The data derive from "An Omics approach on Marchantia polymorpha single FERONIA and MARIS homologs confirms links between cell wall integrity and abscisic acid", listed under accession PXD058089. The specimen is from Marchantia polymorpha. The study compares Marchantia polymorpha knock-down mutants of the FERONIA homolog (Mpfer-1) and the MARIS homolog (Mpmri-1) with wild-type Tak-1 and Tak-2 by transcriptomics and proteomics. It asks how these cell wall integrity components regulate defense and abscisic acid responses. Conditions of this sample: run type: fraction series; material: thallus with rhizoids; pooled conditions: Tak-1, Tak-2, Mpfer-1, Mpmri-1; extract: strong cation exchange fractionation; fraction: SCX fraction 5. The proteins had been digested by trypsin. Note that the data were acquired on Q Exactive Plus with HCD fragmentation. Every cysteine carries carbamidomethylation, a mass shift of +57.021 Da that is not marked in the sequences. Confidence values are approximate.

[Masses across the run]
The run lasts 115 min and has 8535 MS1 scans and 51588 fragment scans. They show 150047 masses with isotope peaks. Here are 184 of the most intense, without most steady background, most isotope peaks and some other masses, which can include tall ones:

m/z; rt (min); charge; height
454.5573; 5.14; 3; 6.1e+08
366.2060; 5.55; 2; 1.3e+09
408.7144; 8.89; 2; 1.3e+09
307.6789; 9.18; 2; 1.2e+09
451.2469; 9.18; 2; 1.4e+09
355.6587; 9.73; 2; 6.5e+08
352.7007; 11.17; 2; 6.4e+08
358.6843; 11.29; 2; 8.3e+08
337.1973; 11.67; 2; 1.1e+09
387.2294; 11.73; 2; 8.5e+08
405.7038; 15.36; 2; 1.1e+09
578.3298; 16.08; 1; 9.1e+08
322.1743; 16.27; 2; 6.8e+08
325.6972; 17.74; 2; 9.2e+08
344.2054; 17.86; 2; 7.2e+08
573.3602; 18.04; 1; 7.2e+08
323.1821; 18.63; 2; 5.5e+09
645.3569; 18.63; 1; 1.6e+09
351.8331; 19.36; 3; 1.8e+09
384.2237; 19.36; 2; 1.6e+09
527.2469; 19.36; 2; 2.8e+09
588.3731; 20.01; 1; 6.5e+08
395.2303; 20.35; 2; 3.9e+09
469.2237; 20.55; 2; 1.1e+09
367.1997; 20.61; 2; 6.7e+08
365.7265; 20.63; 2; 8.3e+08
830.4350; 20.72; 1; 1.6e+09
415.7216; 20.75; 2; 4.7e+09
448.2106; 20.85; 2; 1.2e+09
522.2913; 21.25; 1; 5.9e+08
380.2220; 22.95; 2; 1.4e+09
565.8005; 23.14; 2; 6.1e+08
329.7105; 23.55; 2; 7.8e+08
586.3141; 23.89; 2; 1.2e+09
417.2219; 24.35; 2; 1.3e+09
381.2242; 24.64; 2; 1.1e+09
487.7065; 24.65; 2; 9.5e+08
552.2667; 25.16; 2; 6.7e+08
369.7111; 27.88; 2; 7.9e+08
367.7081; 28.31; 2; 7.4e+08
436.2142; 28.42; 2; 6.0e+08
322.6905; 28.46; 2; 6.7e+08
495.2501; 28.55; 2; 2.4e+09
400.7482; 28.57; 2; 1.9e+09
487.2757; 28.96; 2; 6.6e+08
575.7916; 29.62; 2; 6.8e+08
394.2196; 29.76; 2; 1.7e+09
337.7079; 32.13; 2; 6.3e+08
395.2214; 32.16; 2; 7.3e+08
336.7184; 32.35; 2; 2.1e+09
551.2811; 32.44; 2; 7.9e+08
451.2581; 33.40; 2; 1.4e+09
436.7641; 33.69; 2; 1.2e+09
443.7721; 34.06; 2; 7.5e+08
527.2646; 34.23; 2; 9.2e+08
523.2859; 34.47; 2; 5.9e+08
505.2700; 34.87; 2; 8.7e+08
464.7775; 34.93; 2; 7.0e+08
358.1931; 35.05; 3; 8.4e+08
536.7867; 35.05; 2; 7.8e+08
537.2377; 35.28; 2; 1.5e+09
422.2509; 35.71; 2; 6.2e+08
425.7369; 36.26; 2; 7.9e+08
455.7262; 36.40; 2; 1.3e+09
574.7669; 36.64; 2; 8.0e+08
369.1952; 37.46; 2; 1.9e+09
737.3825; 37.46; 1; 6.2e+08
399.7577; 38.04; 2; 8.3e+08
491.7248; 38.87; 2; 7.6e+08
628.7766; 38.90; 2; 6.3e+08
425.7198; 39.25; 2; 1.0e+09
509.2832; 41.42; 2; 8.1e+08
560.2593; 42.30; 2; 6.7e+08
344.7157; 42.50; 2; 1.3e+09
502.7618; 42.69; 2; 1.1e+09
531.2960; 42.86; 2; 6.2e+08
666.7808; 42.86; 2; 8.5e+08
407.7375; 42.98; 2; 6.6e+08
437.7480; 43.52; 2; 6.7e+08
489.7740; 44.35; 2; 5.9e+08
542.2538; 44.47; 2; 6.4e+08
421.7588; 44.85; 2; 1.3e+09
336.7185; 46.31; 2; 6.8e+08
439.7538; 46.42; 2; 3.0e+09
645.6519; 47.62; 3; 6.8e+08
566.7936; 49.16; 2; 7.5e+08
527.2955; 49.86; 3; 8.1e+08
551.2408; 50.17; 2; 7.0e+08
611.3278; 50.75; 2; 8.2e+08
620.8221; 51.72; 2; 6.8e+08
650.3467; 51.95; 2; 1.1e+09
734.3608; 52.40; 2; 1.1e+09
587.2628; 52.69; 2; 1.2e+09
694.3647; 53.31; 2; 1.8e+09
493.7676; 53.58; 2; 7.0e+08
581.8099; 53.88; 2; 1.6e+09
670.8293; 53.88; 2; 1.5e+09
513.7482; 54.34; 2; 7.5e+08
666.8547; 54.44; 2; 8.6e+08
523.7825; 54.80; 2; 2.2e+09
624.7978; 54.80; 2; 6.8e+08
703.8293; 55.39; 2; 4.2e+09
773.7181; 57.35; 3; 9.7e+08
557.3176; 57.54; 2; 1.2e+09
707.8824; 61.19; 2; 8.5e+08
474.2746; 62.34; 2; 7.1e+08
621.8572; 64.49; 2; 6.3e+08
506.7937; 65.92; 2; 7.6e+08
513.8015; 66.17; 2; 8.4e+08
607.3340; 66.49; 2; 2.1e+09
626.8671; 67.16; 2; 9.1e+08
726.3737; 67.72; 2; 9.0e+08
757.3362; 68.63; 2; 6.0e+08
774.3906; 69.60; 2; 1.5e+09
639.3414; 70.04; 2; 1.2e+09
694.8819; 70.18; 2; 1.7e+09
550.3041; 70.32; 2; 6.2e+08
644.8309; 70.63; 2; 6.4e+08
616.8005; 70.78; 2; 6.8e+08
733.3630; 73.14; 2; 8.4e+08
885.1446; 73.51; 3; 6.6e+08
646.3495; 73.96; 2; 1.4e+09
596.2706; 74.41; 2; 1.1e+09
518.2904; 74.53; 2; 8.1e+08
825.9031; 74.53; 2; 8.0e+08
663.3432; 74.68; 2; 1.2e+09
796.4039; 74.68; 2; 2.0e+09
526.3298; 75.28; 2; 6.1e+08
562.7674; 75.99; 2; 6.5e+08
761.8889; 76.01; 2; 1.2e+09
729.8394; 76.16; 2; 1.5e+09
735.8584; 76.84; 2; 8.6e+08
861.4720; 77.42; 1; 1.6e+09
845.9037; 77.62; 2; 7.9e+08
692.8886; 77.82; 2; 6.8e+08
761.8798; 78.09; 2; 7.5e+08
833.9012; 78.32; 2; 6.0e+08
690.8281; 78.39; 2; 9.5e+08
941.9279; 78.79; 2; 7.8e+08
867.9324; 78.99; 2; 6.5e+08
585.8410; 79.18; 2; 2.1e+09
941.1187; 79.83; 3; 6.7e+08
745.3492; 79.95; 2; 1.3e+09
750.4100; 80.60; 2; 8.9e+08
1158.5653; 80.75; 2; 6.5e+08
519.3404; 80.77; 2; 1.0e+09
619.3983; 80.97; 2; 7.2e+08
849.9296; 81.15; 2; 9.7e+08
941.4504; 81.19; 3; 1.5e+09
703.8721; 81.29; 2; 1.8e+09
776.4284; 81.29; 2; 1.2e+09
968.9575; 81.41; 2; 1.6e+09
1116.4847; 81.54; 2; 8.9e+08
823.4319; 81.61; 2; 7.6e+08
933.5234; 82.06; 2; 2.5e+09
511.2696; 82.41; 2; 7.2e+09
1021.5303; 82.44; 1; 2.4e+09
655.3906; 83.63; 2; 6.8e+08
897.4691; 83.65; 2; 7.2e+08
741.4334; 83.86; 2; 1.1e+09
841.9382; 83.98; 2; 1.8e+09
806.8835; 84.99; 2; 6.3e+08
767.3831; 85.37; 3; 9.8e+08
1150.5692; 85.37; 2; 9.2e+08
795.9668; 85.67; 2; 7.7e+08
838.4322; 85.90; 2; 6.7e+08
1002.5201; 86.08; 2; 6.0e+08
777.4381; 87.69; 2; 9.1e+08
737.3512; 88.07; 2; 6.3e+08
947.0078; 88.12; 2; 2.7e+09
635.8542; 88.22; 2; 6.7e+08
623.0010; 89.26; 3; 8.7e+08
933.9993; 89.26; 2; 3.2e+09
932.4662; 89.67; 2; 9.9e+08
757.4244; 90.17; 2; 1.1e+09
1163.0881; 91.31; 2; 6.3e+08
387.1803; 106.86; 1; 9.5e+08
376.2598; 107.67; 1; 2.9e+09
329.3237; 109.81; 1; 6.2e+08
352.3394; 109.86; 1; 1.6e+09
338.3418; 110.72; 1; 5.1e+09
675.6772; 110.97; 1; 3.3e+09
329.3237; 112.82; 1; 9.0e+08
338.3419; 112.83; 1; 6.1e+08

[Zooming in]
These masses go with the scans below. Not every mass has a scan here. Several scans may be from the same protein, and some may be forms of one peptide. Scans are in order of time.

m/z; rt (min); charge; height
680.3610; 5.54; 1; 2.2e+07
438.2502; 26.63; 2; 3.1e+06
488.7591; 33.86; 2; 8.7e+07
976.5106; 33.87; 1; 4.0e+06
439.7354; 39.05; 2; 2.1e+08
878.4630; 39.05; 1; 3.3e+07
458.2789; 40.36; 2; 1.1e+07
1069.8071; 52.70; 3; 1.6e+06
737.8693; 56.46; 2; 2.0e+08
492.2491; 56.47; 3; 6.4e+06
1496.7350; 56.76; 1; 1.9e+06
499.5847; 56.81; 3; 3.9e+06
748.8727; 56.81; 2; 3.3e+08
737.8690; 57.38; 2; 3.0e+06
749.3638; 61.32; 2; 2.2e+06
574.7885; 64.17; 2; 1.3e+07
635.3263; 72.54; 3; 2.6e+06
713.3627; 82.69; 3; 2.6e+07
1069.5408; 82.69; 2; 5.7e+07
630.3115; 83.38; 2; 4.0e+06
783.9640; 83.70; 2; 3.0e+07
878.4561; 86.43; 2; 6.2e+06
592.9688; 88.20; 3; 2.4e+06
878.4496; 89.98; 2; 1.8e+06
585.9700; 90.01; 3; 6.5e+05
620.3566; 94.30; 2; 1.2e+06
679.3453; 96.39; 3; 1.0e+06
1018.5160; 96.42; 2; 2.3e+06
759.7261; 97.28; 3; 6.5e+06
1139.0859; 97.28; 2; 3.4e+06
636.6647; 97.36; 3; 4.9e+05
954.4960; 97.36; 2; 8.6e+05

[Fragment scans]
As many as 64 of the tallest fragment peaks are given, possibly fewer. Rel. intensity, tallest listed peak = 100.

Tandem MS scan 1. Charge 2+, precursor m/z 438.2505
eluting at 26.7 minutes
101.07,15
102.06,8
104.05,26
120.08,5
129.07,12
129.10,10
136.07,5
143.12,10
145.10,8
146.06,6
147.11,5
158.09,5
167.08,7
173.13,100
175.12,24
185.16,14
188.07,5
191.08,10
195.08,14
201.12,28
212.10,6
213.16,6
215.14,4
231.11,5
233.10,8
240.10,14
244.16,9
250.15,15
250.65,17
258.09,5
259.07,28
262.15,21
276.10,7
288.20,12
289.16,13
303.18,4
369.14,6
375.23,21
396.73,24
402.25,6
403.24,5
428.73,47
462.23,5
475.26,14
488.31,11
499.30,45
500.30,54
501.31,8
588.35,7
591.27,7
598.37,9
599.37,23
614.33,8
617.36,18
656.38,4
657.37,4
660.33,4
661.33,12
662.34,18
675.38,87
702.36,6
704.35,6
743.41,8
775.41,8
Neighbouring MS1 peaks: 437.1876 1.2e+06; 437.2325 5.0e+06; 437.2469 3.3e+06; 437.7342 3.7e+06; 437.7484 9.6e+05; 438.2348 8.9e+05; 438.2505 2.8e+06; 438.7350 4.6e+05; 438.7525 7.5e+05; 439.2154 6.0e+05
Peak labels: Imm-Q = 101.07, y1-NH3+ = 158.09, a2+ = 173.13, y1+ = 175.12, b2+ = 201.12, y4+ = 475.26, y5+ = 588.35, y6-H2O+ = 657.37, y6+ = 675.38
Potential peptides:
#1 TVSLTQAR (confidence 60%)
#2 SLSLATQR (confidence 15%)
Another sequence also explains some of the peaks.
From: EF-hand domain-containing protein (AXG93_4031s1050, A0A176WFJ5), if the peptide is right

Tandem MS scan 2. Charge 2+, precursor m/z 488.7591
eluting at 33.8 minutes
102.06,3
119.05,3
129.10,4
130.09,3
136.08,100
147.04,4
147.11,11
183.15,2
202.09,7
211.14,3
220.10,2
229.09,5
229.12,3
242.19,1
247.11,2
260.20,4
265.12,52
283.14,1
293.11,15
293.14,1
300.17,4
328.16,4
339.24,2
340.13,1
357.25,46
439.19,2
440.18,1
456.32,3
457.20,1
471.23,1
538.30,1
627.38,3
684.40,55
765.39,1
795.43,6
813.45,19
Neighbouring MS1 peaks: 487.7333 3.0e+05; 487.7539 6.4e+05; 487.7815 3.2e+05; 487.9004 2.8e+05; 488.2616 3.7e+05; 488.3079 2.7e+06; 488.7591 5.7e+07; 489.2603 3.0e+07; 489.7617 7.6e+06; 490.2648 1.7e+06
Peak labels: Imm-E = 102.06, y1-H2O+ = 129.10, y1-NH3+ = 130.09, Imm-Y = 136.08, y1+ = 147.11, int PL-CO = 183.15, int PL = 211.14, int GGN = 229.09, y2-H2O+ = 242.19, y2+ = 260.20, a2+ = 265.12, b2+ = 293.11, int GGNV = 328.16, y3-H2O+ = 339.24, y3+ = 357.25, y4+ = 456.32, y6+ = 627.38, y7+ = 684.40, y8-H2O+ = 795.43, y8+ = 813.45
Potential peptides:
#1 YEGGNVPLK (confidence 99%)
From: Uncharacterized protein (AXG93_209s1050, A0A176VHA8)

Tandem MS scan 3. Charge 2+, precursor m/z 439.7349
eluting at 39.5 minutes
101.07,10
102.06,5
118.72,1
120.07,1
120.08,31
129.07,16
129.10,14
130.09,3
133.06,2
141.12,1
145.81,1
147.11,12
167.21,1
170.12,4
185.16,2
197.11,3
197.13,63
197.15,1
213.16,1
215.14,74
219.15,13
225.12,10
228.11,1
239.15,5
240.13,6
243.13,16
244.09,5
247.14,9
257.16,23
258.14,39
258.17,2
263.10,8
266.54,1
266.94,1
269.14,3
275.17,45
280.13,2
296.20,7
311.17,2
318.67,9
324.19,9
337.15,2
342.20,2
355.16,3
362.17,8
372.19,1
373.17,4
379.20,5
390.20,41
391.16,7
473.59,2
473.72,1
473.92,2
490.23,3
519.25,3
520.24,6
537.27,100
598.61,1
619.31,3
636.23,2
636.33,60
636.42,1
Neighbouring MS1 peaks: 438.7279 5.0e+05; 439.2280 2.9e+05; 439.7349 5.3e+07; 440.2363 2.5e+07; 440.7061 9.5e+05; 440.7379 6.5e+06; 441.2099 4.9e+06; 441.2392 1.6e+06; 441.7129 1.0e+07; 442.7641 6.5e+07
Peak labels: Imm-Q = 101.07, a1+ = 102.06, Imm-F = 120.08, y1-H2O+ = 129.10, y1-NH3+ = 130.09, y1+ = 147.11, int IV-CO = 185.16, int IV = 213.16, a2+ = 215.14, int VF-CO = 219.15, b2-H2O+ = 225.12, b2+ = 243.13, int DQ = 244.09, int VF = 247.14, y2-H2O+ = 257.16, y2-NH3+ = 258.14, int FD = 263.10, y4++ = 269.14, y2+ = 275.17, y5++ = 318.67, b3-H2O+ = 324.19, b3+ = 342.20, int VFD = 362.17, y3-H2O+ = 372.19, y3-NH3+ = 373.17, y3+ = 390.20, int FDQ = 391.16, int VFDQ = 490.23, y4-H2O+ = 519.25, y4-NH3+ = 520.24, y4+ = 537.27, y5-NH3+ = 619.31, y5+ = 636.33
Potential peptides:
#1 EIVFDQK (confidence 99%)
From: RuBisCO large subunit-binding protein subunit alpha, chloroplastic (AXG93_509s1240, A0A176WBB0)

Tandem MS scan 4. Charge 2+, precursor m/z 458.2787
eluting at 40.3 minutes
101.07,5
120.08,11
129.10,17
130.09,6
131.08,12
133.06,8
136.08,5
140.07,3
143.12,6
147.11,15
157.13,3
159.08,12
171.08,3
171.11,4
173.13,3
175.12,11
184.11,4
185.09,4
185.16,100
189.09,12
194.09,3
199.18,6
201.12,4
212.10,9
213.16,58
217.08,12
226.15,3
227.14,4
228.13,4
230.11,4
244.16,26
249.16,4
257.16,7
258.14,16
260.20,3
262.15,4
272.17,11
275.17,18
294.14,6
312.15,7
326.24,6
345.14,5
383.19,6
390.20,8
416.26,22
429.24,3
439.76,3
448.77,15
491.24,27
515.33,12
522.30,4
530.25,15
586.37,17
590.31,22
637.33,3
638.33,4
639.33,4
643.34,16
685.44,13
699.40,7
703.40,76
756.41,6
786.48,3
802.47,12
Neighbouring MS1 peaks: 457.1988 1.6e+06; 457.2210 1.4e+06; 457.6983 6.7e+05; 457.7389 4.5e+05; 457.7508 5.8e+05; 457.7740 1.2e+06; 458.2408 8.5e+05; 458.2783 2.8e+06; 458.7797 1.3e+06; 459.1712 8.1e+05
Peak labels: Imm-Q = 101.07, y1-H2O+ = 129.10, y1-NH3+ = 130.09, y1+ = 147.11, int VT-CO = 173.13, a2+ = 185.16, int TD-CO = 189.09, int VT = 201.12, b2+ = 213.16, int TD = 217.08, y2-H2O+ = 257.16, y2-NH3+ = 258.14, y2+ = 275.17, b3+ = 326.24, int TDQ = 345.14, y3+ = 390.20, int LVTD = 429.24, y4+ = 491.24, y5+ = 590.31, y6+ = 703.40, y7+ = 802.47
Potential peptides:
#1 IVLVTDQK (confidence 99%)
From: a variant or close relative of RuBisCO large subunit-binding protein subunit alpha, chloroplastic (AXG93_509s1240, A0A176WBB0)

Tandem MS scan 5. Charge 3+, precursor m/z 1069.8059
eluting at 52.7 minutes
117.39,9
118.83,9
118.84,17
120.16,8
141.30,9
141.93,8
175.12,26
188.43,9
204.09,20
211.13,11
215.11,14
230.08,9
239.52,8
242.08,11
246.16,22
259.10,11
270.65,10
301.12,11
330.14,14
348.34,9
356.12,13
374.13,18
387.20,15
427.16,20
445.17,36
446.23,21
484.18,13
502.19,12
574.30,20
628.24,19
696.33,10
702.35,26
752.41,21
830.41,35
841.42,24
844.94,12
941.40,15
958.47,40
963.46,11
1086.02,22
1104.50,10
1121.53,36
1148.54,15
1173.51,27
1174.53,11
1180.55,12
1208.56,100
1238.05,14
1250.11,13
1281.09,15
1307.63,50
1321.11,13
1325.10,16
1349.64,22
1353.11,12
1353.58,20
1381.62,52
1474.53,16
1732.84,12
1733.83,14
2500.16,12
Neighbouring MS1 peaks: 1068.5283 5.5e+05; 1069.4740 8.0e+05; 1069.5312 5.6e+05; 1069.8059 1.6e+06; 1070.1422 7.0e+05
Peak labels: nothing assigned
Potential peptides: no peptide assigned

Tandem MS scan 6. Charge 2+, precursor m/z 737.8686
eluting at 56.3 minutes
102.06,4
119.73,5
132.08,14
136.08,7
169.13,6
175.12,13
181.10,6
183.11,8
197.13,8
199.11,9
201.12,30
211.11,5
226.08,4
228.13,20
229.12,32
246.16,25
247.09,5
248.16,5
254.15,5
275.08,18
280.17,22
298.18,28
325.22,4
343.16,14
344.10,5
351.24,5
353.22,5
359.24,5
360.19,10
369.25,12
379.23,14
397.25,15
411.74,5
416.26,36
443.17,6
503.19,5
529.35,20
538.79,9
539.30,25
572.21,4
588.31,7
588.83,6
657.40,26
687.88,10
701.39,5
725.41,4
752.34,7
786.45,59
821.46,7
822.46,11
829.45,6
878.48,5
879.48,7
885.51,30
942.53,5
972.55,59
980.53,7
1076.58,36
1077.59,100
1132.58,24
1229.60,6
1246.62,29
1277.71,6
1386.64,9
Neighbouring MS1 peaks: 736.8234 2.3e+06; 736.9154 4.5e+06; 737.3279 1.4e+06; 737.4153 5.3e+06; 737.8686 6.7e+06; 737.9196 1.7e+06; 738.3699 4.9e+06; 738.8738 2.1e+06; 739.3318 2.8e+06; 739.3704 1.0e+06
Peak labels: Imm-E = 102.06, y1+ = 175.12, a2+ = 201.12, b2-H2O+ = 211.11, b2+ = 229.12, y2+ = 246.16, int NC-CO = 247.09, int NC = 275.08, b3+ = 343.16, y3+ = 359.24, y4+ = 416.26, b4+ = 503.19, y5+ = 529.35, b5-H2O+ = 572.21, y6+ = 657.40, y7+ = 786.45, y8+ = 885.51, y9+ = 972.55, y10+ = 1132.58, y11+ = 1246.62
Potential peptides:
#1 VENCSVEQLGIAR (confidence 99%)
From: RuBisCO large subunit-binding protein subunit alpha, chloroplastic (AXG93_509s1240, A0A176WBB0)
Further peaks fit a co-eluting peptide: VPTVPTGPPPGQVAR, 2+, precursor 736.92. Ions: b2+ = 197.13, b3+ = 298.18, b4+ = 397.25, y8+ = 821.46, y11+ = 1076.58

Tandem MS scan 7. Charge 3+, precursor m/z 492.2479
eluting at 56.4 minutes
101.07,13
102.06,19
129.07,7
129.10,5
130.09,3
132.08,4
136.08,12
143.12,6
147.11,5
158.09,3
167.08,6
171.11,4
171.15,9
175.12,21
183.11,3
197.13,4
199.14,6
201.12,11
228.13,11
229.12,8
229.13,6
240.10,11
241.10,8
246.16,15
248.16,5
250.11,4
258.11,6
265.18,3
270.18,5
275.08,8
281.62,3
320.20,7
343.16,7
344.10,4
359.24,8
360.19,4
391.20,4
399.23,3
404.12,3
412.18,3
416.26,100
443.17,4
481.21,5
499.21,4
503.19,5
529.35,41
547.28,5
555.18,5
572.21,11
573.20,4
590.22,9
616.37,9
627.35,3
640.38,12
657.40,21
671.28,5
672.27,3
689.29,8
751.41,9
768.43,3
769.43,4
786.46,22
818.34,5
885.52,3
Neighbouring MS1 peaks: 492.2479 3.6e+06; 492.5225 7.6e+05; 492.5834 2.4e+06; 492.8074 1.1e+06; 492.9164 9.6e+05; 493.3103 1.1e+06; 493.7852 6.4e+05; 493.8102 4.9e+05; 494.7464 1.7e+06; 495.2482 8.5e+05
Same neutral mass as scan 6, at another charge and at about the same time. Shared peaks include that scan's y1+, y2+, y3+, y4+, y5+, y6+, y7+ and y8+.
Peak labels: Imm-Q = 101.07, Imm-E = 102.06, int LG-CO = 143.12, y1-NH3+ = 158.09, int LG = 171.11, y1+ = 175.12, a2+ = 201.12, b2+ = 229.12, y2-NH3+ = 229.13, int EQ-H2O = 240.10, y2+ = 246.16, int EQ = 258.11, y5++ = 265.18, int NC = 275.08, b3+ = 343.16, y3+ = 359.24, y4-NH3+ = 399.23, int ENC = 404.12, y4+ = 416.26, b4+ = 503.19, y5+ = 529.35, b5-H2O+ = 572.21, b5-NH3+ = 573.20, b5+ = 590.22, y6-NH3+ = 640.38, y6+ = 657.40, b6-H2O+ = 671.28, b6-NH3+ = 672.27, b6+ = 689.29, y7-H2O+ = 768.43, y7-NH3+ = 769.43, y7+ = 786.46, b7+ = 818.34, y8+ = 885.52
Potential peptides:
#1 VENCSVEQLGIAR (confidence 99%)
From: RuBisCO large subunit-binding protein subunit alpha, chloroplastic (AXG93_509s1240, A0A176WBB0)

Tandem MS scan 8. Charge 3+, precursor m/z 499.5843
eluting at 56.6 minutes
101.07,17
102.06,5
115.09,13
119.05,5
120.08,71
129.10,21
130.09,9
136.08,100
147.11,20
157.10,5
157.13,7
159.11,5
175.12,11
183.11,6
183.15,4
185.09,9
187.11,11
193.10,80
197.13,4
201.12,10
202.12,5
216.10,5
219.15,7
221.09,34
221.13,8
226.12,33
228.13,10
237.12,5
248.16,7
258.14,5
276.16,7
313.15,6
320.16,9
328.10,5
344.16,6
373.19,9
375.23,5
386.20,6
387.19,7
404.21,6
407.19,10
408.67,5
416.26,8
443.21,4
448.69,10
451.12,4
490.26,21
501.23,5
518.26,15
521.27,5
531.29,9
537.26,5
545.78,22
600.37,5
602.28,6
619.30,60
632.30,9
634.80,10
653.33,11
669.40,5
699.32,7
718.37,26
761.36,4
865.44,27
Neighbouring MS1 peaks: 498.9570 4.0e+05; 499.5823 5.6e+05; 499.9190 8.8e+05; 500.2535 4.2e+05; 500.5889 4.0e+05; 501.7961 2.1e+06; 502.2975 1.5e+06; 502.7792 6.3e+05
Peak labels: Imm-Q = 101.07, Imm-E = 102.06, Imm-F = 120.08, y1-H2O+ = 129.10, y1-NH3+ = 130.09, Imm-Y = 136.08, y1+ = 147.11, int SP-CO = 157.10, int VS-CO = 159.11, int VT-H2O = 183.11, int SP = 185.09, int VS = 187.11, a2+ = 193.10, int VT = 201.12, int TN = 216.10, b2+ = 221.09, int PQ = 226.12, y2-H2O+ = 258.14, y2+ = 276.16, int SPQ = 313.15, b3+ = 320.16, int TNQ = 344.16, int PQF = 373.19, y3-H2O+ = 386.20, y3-NH3+ = 387.19, y3+ = 404.21, b4+ = 407.19, y4-NH3+ = 501.23, y4+ = 518.26, y9-NH3++ = 537.26, y9++ = 545.78, y5-NH3+ = 602.28, y5+ = 619.30, b6+ = 632.30, y6+ = 718.37, b7-H2O+ = 761.36, y7+ = 865.44
Potential peptides:
#1 GYVSPQFVTNQEK (confidence 99%)
From: RuBisCO large subunit-binding protein subunit alpha, chloroplastic (AXG93_509s1240, A0A176WBB0)

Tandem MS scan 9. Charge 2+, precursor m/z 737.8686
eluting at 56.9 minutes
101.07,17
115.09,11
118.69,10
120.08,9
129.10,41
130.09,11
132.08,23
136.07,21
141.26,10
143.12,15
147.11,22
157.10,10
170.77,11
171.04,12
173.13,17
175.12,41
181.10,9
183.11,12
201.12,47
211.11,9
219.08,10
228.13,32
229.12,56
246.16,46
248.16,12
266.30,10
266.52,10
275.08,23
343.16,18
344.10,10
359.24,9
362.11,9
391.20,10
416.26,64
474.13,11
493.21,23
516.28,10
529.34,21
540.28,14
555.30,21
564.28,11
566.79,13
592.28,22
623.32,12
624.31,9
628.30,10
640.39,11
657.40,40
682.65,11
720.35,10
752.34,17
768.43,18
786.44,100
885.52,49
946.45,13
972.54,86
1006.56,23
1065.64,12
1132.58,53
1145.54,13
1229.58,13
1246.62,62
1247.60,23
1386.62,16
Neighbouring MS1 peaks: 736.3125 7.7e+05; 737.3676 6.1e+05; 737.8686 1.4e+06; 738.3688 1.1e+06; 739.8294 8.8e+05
Same precursor as scan 6. Recurring here: scan 6's y4+, y5+, y6+, y7+, y8+, y9+, y10+ and y11+.
Peak labels: Imm-Q = 101.07, y1+ = 175.12, a2+ = 201.12, b2-H2O+ = 211.11, b2+ = 229.12, y2+ = 246.16, int NC = 275.08, b3+ = 343.16, int NCS-H2O = 344.10, y3+ = 359.24, int NCS = 362.11, y4+ = 416.26, y5+ = 529.34, y10++ = 566.79, y6+ = 657.40, y7+ = 786.44, y8+ = 885.52, y9+ = 972.54, y10+ = 1132.58, b11+ = 1229.58, y11+ = 1246.62
Potential peptides:
#1 VENCSVEQLGIAR (confidence 99%)
From: RuBisCO large subunit-binding protein subunit alpha, chloroplastic (AXG93_509s1240, A0A176WBB0)

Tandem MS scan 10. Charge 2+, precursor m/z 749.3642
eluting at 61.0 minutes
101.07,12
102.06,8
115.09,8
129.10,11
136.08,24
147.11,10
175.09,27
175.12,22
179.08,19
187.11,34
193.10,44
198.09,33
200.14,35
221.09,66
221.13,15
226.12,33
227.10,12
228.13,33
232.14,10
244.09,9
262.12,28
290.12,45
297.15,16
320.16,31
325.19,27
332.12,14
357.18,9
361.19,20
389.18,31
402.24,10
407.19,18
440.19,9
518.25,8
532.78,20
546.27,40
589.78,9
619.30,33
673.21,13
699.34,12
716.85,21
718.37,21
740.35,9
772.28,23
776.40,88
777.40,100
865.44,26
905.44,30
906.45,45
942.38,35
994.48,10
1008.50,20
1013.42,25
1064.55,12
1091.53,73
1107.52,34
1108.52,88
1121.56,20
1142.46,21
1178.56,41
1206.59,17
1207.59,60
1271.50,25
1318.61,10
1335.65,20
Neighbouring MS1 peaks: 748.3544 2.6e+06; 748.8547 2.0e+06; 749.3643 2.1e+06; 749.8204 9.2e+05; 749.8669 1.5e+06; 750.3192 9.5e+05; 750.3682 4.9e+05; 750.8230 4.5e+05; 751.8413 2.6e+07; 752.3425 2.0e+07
Against scan 8, the neutral mass is about 0.98 Da heavier. The peaks in common include scan 8's b2+, b3+, b4+, y1+, y4+, y5+, y6+ and y7+. Moved by the same mass, divided by the ion's charge: that scan's y9++ to 546.27.
Peak labels: Imm-Q = 101.07, Imm-E = 102.06, y1-H2O+ = 129.10, Imm-Y = 136.08, y1+ = 147.11, a2+ = 193.10, b2+ = 221.09, b3+ = 320.16, b4-H2O+ = 389.18, b4+ = 407.19, y4+ = 518.25, y9++ = 546.27, y10++ = 589.78, y5+ = 619.30, y6+ = 718.37, y7+ = 865.44, y8+ = 994.48, y9+ = 1091.53, y10+ = 1178.56
Potential peptides:
#1 GYVSPQ[+0.9840]FVTNQEK (confidence 99%)
From: RuBisCO large subunit-binding protein subunit alpha, chloroplastic (AXG93_509s1240, A0A176WBB0)

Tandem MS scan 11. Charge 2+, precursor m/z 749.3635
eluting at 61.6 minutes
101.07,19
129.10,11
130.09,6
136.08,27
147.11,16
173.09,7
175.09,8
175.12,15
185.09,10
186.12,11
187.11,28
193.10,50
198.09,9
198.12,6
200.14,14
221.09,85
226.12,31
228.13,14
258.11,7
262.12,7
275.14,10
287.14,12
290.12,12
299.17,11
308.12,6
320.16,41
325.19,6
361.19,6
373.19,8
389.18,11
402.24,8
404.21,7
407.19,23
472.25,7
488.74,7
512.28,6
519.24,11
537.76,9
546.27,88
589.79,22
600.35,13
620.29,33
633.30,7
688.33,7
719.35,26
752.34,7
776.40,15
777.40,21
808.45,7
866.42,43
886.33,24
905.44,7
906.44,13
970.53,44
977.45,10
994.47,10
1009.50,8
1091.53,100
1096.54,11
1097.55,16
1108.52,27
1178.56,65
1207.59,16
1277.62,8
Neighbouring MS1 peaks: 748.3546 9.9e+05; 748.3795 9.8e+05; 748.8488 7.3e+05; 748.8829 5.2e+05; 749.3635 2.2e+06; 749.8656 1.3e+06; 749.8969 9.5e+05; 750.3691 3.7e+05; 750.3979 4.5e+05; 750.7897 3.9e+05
Same precursor as scan 10. A modification may sit on another residue here, which would move the fragments between the two sites. Shared peaks include scan 10's b3+, b4+, y1+, y8+, y9+, y9++, y10+ and y10++.
Peak labels: Imm-Q = 101.07, y1-H2O+ = 129.10, y1-NH3+ = 130.09, Imm-Y = 136.08, y1+ = 147.11, int SP = 185.09, int VS = 187.11, a2+ = 193.10, int PQ-CO = 198.12, b2+ = 221.09, int PQ = 226.12, int QE = 258.11, b3+ = 320.16, int PQF = 373.19, b4-H2O+ = 389.18, y3+ = 404.21, b4+ = 407.19, int PQFV = 472.25, y8-H2O++ = 488.74, y4+ = 519.24, y9-NH3++ = 537.76, y9++ = 546.27, y10++ = 589.79, y5+ = 620.29, int PQFVTN[+0.9840] = 688.33, y6+ = 719.35, y7+ = 866.42, y8-NH3+ = 977.45, y8+ = 994.47, y9+ = 1091.53, y10+ = 1178.56
Potential peptides:
#1 GYVSPQFVTN[+0.9840]QEK (confidence 95%)
From: RuBisCO large subunit-binding protein subunit alpha, chloroplastic (AXG93_509s1240, A0A176WBB0)

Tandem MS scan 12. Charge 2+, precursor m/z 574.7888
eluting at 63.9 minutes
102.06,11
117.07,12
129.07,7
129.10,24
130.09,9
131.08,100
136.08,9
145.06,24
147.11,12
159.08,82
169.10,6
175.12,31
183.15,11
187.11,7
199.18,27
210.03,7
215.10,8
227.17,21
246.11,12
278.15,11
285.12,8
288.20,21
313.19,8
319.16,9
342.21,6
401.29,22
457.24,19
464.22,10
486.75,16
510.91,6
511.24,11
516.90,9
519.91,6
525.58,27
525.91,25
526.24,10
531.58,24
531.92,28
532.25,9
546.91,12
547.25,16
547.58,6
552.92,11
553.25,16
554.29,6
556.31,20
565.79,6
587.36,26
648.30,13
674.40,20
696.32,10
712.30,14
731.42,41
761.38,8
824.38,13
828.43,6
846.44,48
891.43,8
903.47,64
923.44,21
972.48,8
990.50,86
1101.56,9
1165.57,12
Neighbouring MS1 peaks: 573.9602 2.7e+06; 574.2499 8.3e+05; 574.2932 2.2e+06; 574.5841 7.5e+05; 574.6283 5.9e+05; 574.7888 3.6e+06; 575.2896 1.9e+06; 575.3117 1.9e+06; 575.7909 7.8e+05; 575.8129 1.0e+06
Peak labels: int SG-CO = 117.07, a2+ = 131.08, int SG = 145.06, b2+ = 159.08, y1+ = 175.12, int II-CO = 199.18, int II = 227.17, b3+ = 246.11, b4-H2O+ = 285.12, y2+ = 288.20, y3+ = 401.29, y9-H2O++ = 486.75, prec-H2O++ = 565.79, y4+ = 587.36, y5+ = 674.40, y6+ = 731.42, y7-H2O+ = 828.43, y7+ = 846.44, y8+ = 903.47, y9-H2O+ = 972.48, y9+ = 990.50
Potential peptides:
#1 SASGN[+0.9840]GSWIIR (confidence 99%)
From: Uncharacterized protein (AXG93_209s1050, A0A176VHA8)

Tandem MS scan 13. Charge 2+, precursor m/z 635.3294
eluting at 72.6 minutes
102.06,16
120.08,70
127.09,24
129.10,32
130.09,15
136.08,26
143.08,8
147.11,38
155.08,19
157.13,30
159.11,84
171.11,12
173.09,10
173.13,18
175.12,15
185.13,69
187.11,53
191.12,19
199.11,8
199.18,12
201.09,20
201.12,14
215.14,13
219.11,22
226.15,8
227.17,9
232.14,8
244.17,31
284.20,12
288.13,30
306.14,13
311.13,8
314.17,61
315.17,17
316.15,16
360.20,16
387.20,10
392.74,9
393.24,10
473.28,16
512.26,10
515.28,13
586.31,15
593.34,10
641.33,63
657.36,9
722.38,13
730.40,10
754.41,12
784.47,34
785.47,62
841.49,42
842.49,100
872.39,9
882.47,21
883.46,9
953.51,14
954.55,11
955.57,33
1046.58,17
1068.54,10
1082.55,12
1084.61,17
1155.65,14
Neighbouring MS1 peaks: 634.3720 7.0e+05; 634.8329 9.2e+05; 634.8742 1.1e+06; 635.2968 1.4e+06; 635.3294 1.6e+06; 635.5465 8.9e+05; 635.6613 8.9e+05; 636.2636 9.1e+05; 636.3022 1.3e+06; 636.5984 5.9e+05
Peak labels: Imm-E = 102.06, Imm-F = 120.08, y1-H2O+ = 129.10, y1-NH3+ = 130.09, Imm-Y = 136.08, y1+ = 147.11, a2+ = 159.11, b2+ = 187.11, b3+ = 316.15, y5+ = 641.33, y6+ = 754.41, y8+ = 882.47, y9+ = 953.51, y10+ = 1082.55
Potential peptides:
#1 SVEAGAIPSFYK via the M+1 peak (confidence 99%)
From: EF-hand domain-containing protein (AXG93_4031s1050, A0A176WFJ5)

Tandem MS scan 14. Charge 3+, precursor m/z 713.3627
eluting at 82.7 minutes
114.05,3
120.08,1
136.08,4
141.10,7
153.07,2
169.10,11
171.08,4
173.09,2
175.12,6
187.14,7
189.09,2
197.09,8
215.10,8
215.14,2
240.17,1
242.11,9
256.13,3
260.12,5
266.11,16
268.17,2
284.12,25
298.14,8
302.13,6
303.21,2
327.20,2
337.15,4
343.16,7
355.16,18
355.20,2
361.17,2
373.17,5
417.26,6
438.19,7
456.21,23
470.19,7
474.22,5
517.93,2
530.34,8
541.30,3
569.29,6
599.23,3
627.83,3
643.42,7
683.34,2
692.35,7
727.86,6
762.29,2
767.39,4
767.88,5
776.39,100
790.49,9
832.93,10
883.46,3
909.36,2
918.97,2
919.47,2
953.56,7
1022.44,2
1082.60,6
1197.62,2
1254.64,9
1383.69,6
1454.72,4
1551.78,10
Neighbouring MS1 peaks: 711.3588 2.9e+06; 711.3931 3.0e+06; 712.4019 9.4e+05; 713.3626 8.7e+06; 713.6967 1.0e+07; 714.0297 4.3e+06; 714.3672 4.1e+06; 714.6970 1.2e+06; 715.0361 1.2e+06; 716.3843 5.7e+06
Peak labels: b1+ = 114.05, Imm-F = 120.08, Imm-Y = 136.08, int PA-CO = 141.10, int PA = 169.10, int TS-H2O = 171.08, int AT = 173.09, y1+ = 175.12, int TI-CO = 187.14, int TS = 189.09, b2-H2O+ = 197.09, b2+ = 215.10, int TI = 215.14, int TSA-H2O = 242.11, int TSA = 260.12, b3-H2O+ = 284.12, int PAE = 298.14, b3+ = 302.13, y2+ = 303.21, b4-H2O+ = 355.16, int TSAT = 361.17, b4+ = 373.17, y3+ = 417.26, b5-H2O+ = 456.21, int PAEGD = 470.19, b5+ = 474.22, y4+ = 530.34, b6-H2O+ = 569.29, int PAEGDE = 599.23, y10++ = 627.83, y5+ = 643.42, y11-H2O++ = 683.34, y11++ = 692.35, y12++ = 727.86, y13-H2O++ = 767.39, y13-NH3++ = 767.88, y13++ = 776.39, y6+ = 790.49, y14++ = 832.93, y15++ = 883.46, y16++ = 918.97, y16++ 13C = 919.47, y7+ = 953.56, y8+ = 1082.60, y9+ = 1197.62, y10+ = 1254.64, y11+ = 1383.69, y12+ = 1454.72, y13+ = 1551.78
Potential peptides:
#1 [+42.0106]-ATSATIPAEGDEYFIINKR (confidence 99%)
From: Uncharacterized protein (AXG93_209s1050, A0A176VHA8)

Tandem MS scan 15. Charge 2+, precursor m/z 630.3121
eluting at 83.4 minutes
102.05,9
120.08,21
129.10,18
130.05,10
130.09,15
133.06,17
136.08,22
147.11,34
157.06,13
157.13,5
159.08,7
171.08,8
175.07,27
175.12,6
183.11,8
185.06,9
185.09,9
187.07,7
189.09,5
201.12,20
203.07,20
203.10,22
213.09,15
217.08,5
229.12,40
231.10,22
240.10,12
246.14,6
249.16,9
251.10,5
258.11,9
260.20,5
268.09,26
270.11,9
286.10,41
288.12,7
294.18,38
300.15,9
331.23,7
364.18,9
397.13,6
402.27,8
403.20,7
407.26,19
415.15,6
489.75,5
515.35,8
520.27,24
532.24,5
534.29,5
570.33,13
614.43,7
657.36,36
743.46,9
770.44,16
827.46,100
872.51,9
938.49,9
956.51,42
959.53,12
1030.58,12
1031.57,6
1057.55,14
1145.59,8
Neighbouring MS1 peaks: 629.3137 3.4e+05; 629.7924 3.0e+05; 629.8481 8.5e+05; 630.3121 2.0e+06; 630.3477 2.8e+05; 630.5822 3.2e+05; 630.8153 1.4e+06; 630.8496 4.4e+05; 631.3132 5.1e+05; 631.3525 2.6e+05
Peak labels: Imm-E = 102.05, Imm-F = 120.08, y1-H2O+ = 129.10, y1-NH3+ = 130.09, Imm-Y = 136.08, y1+ = 147.11, int EG-CO = 159.08, int ST-H2O = 171.08, a2+ = 175.07, int LS-H2O = 183.11, b2-H2O+ = 185.06, int EG = 187.07, int ST = 189.09, int LS = 201.12, b2+ = 203.07, int TE-CO = 203.10, int TE-H2O = 213.09, int TE = 231.10, int SY = 251.10, int TEG-H2O = 270.11, b3-H2O+ = 286.10, int TEG = 288.12, y2+ = 294.18, int EGL = 300.15, int LSY = 364.18, y3+ = 407.26, b4-H2O+ = 415.15, y9-H2O++ = 520.27, y4+ = 570.33, y5+ = 657.36, y6+ = 770.44, y7+ = 827.46, y8-H2O+ = 938.49, y8+ = 956.51, y9+ = 1057.55
Potential peptides:
#1 DSTEGLSYLFK (confidence 99%)
From: EF-hand domain-containing protein (AXG93_4031s1050, A0A176WFJ5)

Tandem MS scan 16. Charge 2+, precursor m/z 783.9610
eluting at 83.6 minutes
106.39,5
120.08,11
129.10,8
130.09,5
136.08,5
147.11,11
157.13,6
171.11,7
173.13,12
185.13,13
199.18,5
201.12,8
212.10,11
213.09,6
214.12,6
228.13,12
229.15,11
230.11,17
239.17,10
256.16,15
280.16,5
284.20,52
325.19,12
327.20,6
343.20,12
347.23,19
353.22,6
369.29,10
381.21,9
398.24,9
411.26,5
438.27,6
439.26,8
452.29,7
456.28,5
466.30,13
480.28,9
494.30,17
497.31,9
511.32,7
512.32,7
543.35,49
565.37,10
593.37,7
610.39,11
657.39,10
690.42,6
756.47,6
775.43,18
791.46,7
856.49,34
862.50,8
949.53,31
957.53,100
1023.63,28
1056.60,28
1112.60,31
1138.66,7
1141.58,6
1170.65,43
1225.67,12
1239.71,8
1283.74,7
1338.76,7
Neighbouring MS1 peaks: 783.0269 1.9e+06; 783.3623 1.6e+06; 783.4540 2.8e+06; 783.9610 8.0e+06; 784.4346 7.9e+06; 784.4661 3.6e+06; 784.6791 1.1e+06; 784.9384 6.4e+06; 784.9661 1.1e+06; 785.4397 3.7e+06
Peak labels: y1-H2O+ = 129.10, y1-NH3+ = 130.09, y1+ = 147.11, b2+ = 171.11, int VT-CO = 173.13, int VT = 201.12, int NP = 212.10, int NV = 214.12, int LN = 228.13, int TAG = 230.11, b3+ = 284.20, int LNV = 327.20, y3+ = 347.23, int GLLN = 398.24, b5-NH3+ = 494.30, b5+ = 511.32, y5+ = 543.35, b6-NH3+ = 593.37, b6+ = 610.39, y6+ = 657.39, y9+ = 856.49, y10+ = 957.53, y11+ = 1056.60, y12+ = 1170.65, y13+ = 1283.74
Potential peptides:
#1 LGLLNVTAGANPVSIK (confidence 99%)
From: RuBisCO large subunit-binding protein subunit alpha, chloroplastic (AXG93_509s1240, A0A176WBB0)

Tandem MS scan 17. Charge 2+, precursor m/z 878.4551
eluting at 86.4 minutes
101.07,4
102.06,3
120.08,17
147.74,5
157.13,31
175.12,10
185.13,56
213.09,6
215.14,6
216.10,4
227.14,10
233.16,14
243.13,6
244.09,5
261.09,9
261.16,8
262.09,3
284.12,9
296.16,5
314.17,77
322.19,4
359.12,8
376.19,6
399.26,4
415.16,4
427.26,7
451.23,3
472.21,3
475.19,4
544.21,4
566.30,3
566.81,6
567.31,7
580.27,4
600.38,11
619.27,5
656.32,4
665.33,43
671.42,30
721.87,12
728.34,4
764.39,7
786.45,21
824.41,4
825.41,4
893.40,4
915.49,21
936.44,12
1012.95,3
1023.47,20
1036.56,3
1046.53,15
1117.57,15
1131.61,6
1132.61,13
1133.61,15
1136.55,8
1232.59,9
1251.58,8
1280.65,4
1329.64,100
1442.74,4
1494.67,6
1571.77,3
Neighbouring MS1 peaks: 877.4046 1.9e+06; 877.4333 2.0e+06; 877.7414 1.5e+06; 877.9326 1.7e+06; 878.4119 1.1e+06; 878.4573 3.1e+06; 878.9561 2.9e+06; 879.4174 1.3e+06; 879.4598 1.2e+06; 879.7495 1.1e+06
Peak labels: Imm-E = 102.06, a2+ = 157.13, y1+ = 175.12, b2+ = 185.13, int PD = 213.09, int IE-CO = 215.14, int IE = 243.13, int N[+0.9840]AG = 244.09, int ME = 261.09, int PDA = 284.12, b3-H2O+ = 296.16, b3+ = 314.17, a4+ = 399.26, int PDAM = 415.16, b4+ = 427.26, int PDAME = 544.21, y6+ = 600.38, y13-H2O++ = 656.32, y13++ = 665.33, y7+ = 671.42, y14++ = 721.87, y8+ = 786.45, y9+ = 915.49, y10+ = 1046.53, y11+ = 1117.57, y12+ = 1232.59, y13+ = 1329.64, y14+ = 1442.74, y15+ = 1571.77
Potential peptides:
#1 AIELPDAMEN[+0.9840]AGAALIR (confidence 99%)
From: RuBisCO large subunit-binding protein subunit alpha, chloroplastic (AXG93_509s1240, A0A176WBB0)

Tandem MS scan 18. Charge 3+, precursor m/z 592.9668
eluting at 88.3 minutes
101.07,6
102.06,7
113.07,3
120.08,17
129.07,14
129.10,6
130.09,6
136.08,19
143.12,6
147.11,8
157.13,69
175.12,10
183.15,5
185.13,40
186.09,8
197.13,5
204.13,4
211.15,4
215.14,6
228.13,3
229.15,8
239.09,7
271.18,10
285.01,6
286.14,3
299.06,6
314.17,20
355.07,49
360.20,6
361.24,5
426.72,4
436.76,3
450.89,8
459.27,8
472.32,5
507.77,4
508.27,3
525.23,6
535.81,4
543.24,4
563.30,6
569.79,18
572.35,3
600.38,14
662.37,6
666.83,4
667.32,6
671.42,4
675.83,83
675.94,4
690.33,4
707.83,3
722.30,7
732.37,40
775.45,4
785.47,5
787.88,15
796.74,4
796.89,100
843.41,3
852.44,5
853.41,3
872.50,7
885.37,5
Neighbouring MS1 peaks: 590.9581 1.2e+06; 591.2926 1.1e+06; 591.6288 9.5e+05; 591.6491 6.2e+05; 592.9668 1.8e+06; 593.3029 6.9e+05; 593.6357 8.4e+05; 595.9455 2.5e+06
Compared with scan 17, the neutral mass is about 20.98 Da heavier. Recurring here: scan 17's b2+, b3+, y1+, y6+ and y7+. Moved by the same mass, divided by the ion's charge: that scan's y13++ to 675.83, y14++ to 732.37.
Peak labels: int AG-CO = 101.07, Imm-E = 102.06, int AG = 129.07, a2+ = 157.13, y1+ = 175.12, int LP-CO = 183.15, b2+ = 185.13, int NA = 186.09, int LP = 211.15, y2-NH3+ = 271.18, b3+ = 314.17, y4+ = 472.32, y11++ = 569.79, y6+ = 600.38, y13-NH3++ = 667.32, y7+ = 671.42, y13++ = 675.83, y14++ = 732.37, y8+ = 785.47, y15-H2O++ = 787.88, y15++ = 796.89
Potential peptides:
#1 AIELPDAMENAGAALIR with a sodium ion in place of a proton (+21.982 Da) (unlocalised) (confidence 90%)
From: RuBisCO large subunit-binding protein subunit alpha, chloroplastic (AXG93_509s1240, A0A176WBB0)

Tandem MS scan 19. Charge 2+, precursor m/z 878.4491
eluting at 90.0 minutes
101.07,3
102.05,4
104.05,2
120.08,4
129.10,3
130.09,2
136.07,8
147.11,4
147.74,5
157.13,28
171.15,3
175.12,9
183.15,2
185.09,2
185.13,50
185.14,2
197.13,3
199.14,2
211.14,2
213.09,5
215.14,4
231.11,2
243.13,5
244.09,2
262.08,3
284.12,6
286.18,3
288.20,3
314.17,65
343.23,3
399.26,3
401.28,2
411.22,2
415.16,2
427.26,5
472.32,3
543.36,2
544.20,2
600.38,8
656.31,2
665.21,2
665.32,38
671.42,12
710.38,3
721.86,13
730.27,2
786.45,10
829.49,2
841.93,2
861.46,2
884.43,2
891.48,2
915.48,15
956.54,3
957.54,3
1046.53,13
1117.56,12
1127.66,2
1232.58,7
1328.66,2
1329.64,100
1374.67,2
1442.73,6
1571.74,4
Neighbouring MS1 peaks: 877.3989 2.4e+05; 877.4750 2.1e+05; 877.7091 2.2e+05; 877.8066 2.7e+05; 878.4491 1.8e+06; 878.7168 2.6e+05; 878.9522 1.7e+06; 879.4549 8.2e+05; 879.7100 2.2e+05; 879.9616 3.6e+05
The same precursor as scan 17, but 4 min later. The peaks in common include scan 17's y9+, y10+, y11+, y12+, y13+, y13++, y14+ and y14++.
Peak labels: Imm-E = 102.05, Imm-M = 104.05, a2+ = 157.13, y1+ = 175.12, int LP-CO = 183.15, int PD-CO = 185.09, b2+ = 185.13, int LP = 211.14, int PD = 213.09, int IE-CO = 215.14, int IE = 243.13, int N[+0.9840]AG = 244.09, int PDA = 284.12, a3+ = 286.18, y2+ = 288.20, b3+ = 314.17, a4+ = 399.26, y3+ = 401.28, int PDAM = 415.16, b4+ = 427.26, y4+ = 472.32, y5+ = 543.36, int PDAME = 544.20, y6+ = 600.38, y13-H2O++ = 656.31, y13++ = 665.32, y7+ = 671.42, b7+ = 710.38, y14++ = 721.86, y8+ = 786.45, y9+ = 915.48, y10+ = 1046.53, y11+ = 1117.56, y12+ = 1232.58, y13+ = 1329.64, y14+ = 1442.73
Potential peptides:
#1 AIELPDAMEN[+0.9840]AGAALIR (confidence 99%)
From: RuBisCO large subunit-binding protein subunit alpha, chloroplastic (AXG93_509s1240, A0A176WBB0)

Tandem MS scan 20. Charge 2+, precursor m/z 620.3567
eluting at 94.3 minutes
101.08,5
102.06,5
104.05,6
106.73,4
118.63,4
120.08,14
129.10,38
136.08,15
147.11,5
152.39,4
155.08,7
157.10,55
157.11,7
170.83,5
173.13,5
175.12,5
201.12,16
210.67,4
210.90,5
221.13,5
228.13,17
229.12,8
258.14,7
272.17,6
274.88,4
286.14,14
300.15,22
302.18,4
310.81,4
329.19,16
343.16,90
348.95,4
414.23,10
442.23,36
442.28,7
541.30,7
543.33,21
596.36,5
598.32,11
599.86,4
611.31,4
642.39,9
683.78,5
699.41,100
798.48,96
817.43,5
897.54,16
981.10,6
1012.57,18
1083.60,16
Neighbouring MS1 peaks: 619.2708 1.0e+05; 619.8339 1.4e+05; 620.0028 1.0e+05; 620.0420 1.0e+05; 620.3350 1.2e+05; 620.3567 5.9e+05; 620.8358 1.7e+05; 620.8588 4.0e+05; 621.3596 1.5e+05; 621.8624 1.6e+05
Peak labels: a1+ = 129.10, int GP = 155.08, b1+ = 157.10, y1-H2O+ = 157.11, int VT-CO = 173.13, y1+ = 175.12, int VT = 201.12, b2+ = 228.13, int GVT = 258.14, y2+ = 272.17, int ADV = 286.14, y3+ = 329.19, b3+ = 343.16, a4+ = 414.23, b4+ = 442.23, y4+ = 442.28, b5+ = 541.30, y5+ = 543.33, b6+ = 598.32, y6+ = 642.39, y7+ = 699.41, y8+ = 798.48, y9+ = 897.54, y10+ = 1012.57, y11+ = 1083.60
Potential peptides:
#1 [+43.0058]-LADVVGVTLGPR (confidence 90%)
From: RuBisCO large subunit-binding protein subunit alpha, chloroplastic (AXG93_509s1240, A0A176WBB0)

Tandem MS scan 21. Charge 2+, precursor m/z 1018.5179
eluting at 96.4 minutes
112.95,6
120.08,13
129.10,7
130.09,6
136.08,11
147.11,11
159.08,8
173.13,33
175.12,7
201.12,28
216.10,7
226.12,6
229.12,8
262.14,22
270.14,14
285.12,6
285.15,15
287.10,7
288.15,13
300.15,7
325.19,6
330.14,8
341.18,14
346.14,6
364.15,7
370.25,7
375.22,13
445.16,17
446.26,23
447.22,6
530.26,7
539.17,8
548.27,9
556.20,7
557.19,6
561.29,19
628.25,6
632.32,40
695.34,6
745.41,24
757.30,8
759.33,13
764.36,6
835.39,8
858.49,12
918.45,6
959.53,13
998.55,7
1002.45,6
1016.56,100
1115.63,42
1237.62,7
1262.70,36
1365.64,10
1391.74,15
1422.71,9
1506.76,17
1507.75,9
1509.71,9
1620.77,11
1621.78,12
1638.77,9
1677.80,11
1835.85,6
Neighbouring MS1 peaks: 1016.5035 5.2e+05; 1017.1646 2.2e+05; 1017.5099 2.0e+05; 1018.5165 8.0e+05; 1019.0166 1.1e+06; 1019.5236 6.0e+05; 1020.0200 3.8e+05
Peak labels: Imm-F = 120.08, y1-H2O+ = 129.10, y1-NH3+ = 130.09, y1+ = 147.11, int SA = 159.08, a2+ = 173.13, b2+ = 201.12, int SAG = 216.10, int ID = 229.12, y2+ = 262.14, b3-H2O+ = 270.14, int GND = 287.10, b3+ = 288.15, int IAD = 300.15, int SAGN = 330.14, b4-H2O+ = 341.18, y3+ = 375.22, y4+ = 446.26, b6+ = 530.26, y5+ = 561.29, b7-NH3+ = 628.25, y6+ = 632.32, y7+ = 745.41, b8-NH3+ = 757.30, y8+ = 858.49, y18++ = 918.45, y9+ = 959.53, y10-H2O+ = 998.55, b10-H2O+ = 1002.45, y10+ = 1016.56, y11+ = 1115.63, y12+ = 1262.70, y13+ = 1391.74, y14+ = 1506.76
Potential peptides:
#1 SISAGNDEFVGTLIADAIDK (confidence 99%)
From: RuBisCO large subunit-binding protein subunit alpha, chloroplastic (AXG93_509s1240, A0A176WBB0)

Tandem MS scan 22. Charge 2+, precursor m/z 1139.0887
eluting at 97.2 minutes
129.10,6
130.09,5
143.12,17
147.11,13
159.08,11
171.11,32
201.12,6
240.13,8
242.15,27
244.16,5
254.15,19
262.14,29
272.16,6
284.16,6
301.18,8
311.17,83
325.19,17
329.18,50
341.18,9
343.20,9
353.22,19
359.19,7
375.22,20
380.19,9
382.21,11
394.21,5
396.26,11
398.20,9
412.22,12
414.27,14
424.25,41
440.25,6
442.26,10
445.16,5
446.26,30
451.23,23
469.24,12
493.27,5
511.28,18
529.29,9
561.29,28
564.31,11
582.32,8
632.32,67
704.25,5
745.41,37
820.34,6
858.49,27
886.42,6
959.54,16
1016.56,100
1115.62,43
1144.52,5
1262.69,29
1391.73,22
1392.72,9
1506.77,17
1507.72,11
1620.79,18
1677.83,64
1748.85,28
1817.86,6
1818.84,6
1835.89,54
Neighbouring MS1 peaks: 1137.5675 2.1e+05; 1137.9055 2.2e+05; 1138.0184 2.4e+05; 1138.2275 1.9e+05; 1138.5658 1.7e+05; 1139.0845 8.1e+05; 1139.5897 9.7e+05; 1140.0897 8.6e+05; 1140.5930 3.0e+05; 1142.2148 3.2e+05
Against scan 21, this peptide measures about 241.14 Da heavier. Shared peaks include that scan's y7+, y8+, y9+, y10+, y11+, y12+, y13+ and y14+. Shifted by that mass: that scan's b2+ to 442.26 (b5+ here), b3+ to 529.29 (b6+ here).
Peak labels: y1-H2O+ = 129.10, y1-NH3+ = 130.09, a2+ = 143.12, y1+ = 147.11, int AS = 159.08, b2+ = 171.11, int SI = 201.12, b3+ = 242.15, int ASI-H2O = 254.15, y2+ = 262.14, int ASI = 272.16, a4+ = 301.18, b4-H2O+ = 311.17, b4+ = 329.18, int ASIS = 359.19, y3+ = 375.22, a5+ = 414.27, b5-H2O+ = 424.25, b5+ = 442.26, y4+ = 446.26, b6-H2O+ = 511.28, b6+ = 529.29, y5+ = 561.29, b7-H2O+ = 582.32, y6+ = 632.32, y7+ = 745.41, y8+ = 858.49, b10+ = 886.42, y9+ = 959.54, y10+ = 1016.56, y11+ = 1115.62, b12-H2O+ = 1144.52, y12+ = 1262.69, y13+ = 1391.73, y14+ = 1506.77, y15+ = 1620.79, y16+ = 1677.83, y17+ = 1748.85, y18+ = 1835.89
Potential peptides:
#1 AVASISAGNDEFVGTLIADAIDK (confidence 99%)
From: RuBisCO large subunit-binding protein subunit alpha, chloroplastic (AXG93_509s1240, A0A176WBB0)

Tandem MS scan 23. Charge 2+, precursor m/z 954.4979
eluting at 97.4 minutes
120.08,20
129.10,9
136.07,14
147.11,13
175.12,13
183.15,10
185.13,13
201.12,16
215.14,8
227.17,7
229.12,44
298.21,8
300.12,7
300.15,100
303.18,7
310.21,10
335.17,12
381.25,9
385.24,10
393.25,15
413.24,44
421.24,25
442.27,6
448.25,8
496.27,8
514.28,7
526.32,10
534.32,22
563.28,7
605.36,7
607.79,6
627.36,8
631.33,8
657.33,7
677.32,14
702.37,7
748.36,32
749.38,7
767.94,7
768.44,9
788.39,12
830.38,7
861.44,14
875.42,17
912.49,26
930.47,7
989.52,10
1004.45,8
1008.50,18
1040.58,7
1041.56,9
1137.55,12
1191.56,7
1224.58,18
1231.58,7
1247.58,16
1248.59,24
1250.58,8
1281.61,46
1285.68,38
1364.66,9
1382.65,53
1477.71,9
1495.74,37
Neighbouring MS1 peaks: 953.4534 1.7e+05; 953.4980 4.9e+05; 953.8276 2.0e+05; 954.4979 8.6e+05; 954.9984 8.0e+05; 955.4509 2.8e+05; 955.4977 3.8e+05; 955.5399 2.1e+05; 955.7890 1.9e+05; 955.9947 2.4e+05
Peak labels: Imm-F = 120.08, y1-H2O+ = 129.10, y1+ = 147.11, int IA = 185.13, a2+ = 201.12, int LT = 215.14, int IL = 227.17, b2+ = 229.12, int IAI = 298.21, b3+ = 300.15, y3+ = 335.17, a4+ = 385.24, b4+ = 413.24, y4+ = 448.25, b5+ = 526.32, y5+ = 563.28, b6+ = 627.36, y6+ = 677.32, y7+ = 748.36, y8+ = 861.44, y9+ = 1008.50, y10+ = 1137.55, y11+ = 1224.58, y12+ = 1281.61, y13+ = 1382.65, y14-H2O+ = 1477.71, y14+ = 1495.74
Potential peptides:
#1 DIAILTGSEFLANDLGMK (confidence 99%)
From: RuBisCO large subunit-binding protein subunit alpha, chloroplastic (AXG93_509s1240, A0A176WBB0)

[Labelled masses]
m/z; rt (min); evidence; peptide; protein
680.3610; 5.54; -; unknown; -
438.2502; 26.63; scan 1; TVSLTQAR (uncertain); EF-hand domain-containing protein (A0A176WFJ5), if the peptide is right
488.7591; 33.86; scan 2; YEGGNVPLK; Uncharacterized protein (A0A176VHA8)
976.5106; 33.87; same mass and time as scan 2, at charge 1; YEGGNVPLK; Uncharacterized protein (A0A176VHA8)
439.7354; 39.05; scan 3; EIVFDQK; RuBisCO large subunit-binding protein subunit alpha, chloroplastic (A0A176WBB0)
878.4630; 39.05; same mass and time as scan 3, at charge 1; EIVFDQK; RuBisCO large subunit-binding protein subunit alpha, chloroplastic (A0A176WBB0)
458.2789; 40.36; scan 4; IVLVTDQK; a variant or close relative of RuBisCO large subunit-binding protein subunit alpha, chloroplastic (A0A176WBB0)
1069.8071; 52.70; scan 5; unknown; -
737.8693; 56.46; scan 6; VENCSVEQLGIAR; RuBisCO large subunit-binding protein subunit alpha, chloroplastic (A0A176WBB0)
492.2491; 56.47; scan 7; VENCSVEQLGIAR; RuBisCO large subunit-binding protein subunit alpha, chloroplastic (A0A176WBB0)
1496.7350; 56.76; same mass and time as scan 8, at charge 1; GYVSPQFVTNQEK; RuBisCO large subunit-binding protein subunit alpha, chloroplastic (A0A176WBB0)
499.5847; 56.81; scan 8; GYVSPQFVTNQEK; RuBisCO large subunit-binding protein subunit alpha, chloroplastic (A0A176WBB0)
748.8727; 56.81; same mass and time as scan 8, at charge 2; GYVSPQFVTNQEK; RuBisCO large subunit-binding protein subunit alpha, chloroplastic (A0A176WBB0)
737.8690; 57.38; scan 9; VENCSVEQLGIAR; RuBisCO large subunit-binding protein subunit alpha, chloroplastic (A0A176WBB0)
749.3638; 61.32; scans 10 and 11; GYVSPQ[+0.9840]FVTNQEK; RuBisCO large subunit-binding protein subunit alpha, chloroplastic (A0A176WBB0)
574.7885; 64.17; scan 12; SASGN[+0.9840]GSWIIR; Uncharacterized protein (A0A176VHA8)
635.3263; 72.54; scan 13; SVEAGAIPSFYK via the M+1 peak; EF-hand domain-containing protein (A0A176WFJ5)
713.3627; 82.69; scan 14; [+42.0106]-ATSATIPAEGDEYFIINKR; Uncharacterized protein (A0A176VHA8)
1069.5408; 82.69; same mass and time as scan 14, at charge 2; [+42.0106]-ATSATIPAEGDEYFIINKR; Uncharacterized protein (A0A176VHA8)
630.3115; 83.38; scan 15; DSTEGLSYLFK; EF-hand domain-containing protein (A0A176WFJ5)
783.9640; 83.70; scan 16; LGLLNVTAGANPVSIK; RuBisCO large subunit-binding protein subunit alpha, chloroplastic (A0A176WBB0)
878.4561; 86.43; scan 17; AIELPDAMEN[+0.9840]AGAALIR; RuBisCO large subunit-binding protein subunit alpha, chloroplastic (A0A176WBB0)
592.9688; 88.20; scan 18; AIELPDAMENAGAALIR plus a sodium ion in place of a proton (+21.982 Da), site not determined; RuBisCO large subunit-binding protein subunit alpha, chloroplastic (A0A176WBB0)
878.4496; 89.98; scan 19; AIELPDAMEN[+0.9840]AGAALIR; RuBisCO large subunit-binding protein subunit alpha, chloroplastic (A0A176WBB0)
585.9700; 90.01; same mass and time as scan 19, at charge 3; AIELPDAMEN[+0.9840]AGAALIR; RuBisCO large subunit-binding protein subunit alpha, chloroplastic (A0A176WBB0)
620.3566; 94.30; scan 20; [+43.0058]-LADVVGVTLGPR; RuBisCO large subunit-binding protein subunit alpha, chloroplastic (A0A176WBB0)
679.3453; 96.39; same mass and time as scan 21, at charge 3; SISAGNDEFVGTLIADAIDK; RuBisCO large subunit-binding protein subunit alpha, chloroplastic (A0A176WBB0)
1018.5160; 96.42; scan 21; SISAGNDEFVGTLIADAIDK; RuBisCO large subunit-binding protein subunit alpha, chloroplastic (A0A176WBB0)
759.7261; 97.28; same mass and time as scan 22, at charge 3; AVASISAGNDEFVGTLIADAIDK; RuBisCO large subunit-binding protein subunit alpha, chloroplastic (A0A176WBB0)
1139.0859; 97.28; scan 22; AVASISAGNDEFVGTLIADAIDK; RuBisCO large subunit-binding protein subunit alpha, chloroplastic (A0A176WBB0)
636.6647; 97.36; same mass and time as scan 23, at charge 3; DIAILTGSEFLANDLGMK; RuBisCO large subunit-binding protein subunit alpha, chloroplastic (A0A176WBB0)
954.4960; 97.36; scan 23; DIAILTGSEFLANDLGMK; RuBisCO large subunit-binding protein subunit alpha, chloroplastic (A0A176WBB0)

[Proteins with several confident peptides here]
- Scans 2, 12 and 14: 3 peptides of Uncharacterized protein (AXG93_209s1050, A0A176VHA8). These scans cover residues 237-255, 293-303 and 374-382 of its 410 residues.
- Scans 3, 4, 6, 7, 8, 9, 10, 11, 16, 17, 18, 19, 20, 21, 22 and 23: 10 peptides of RuBisCO large subunit-binding protein subunit alpha, chloroplastic (AXG93_509s1240, A0A176WBB0) or of its close relatives.
- Scans 13 and 15: 2 peptides of EF-hand domain-containing protein (AXG93_4031s1050, A0A176WFJ5). These scans cover residues 65-76 and 384-394 of its 495 residues. Scan 1 may belong here too.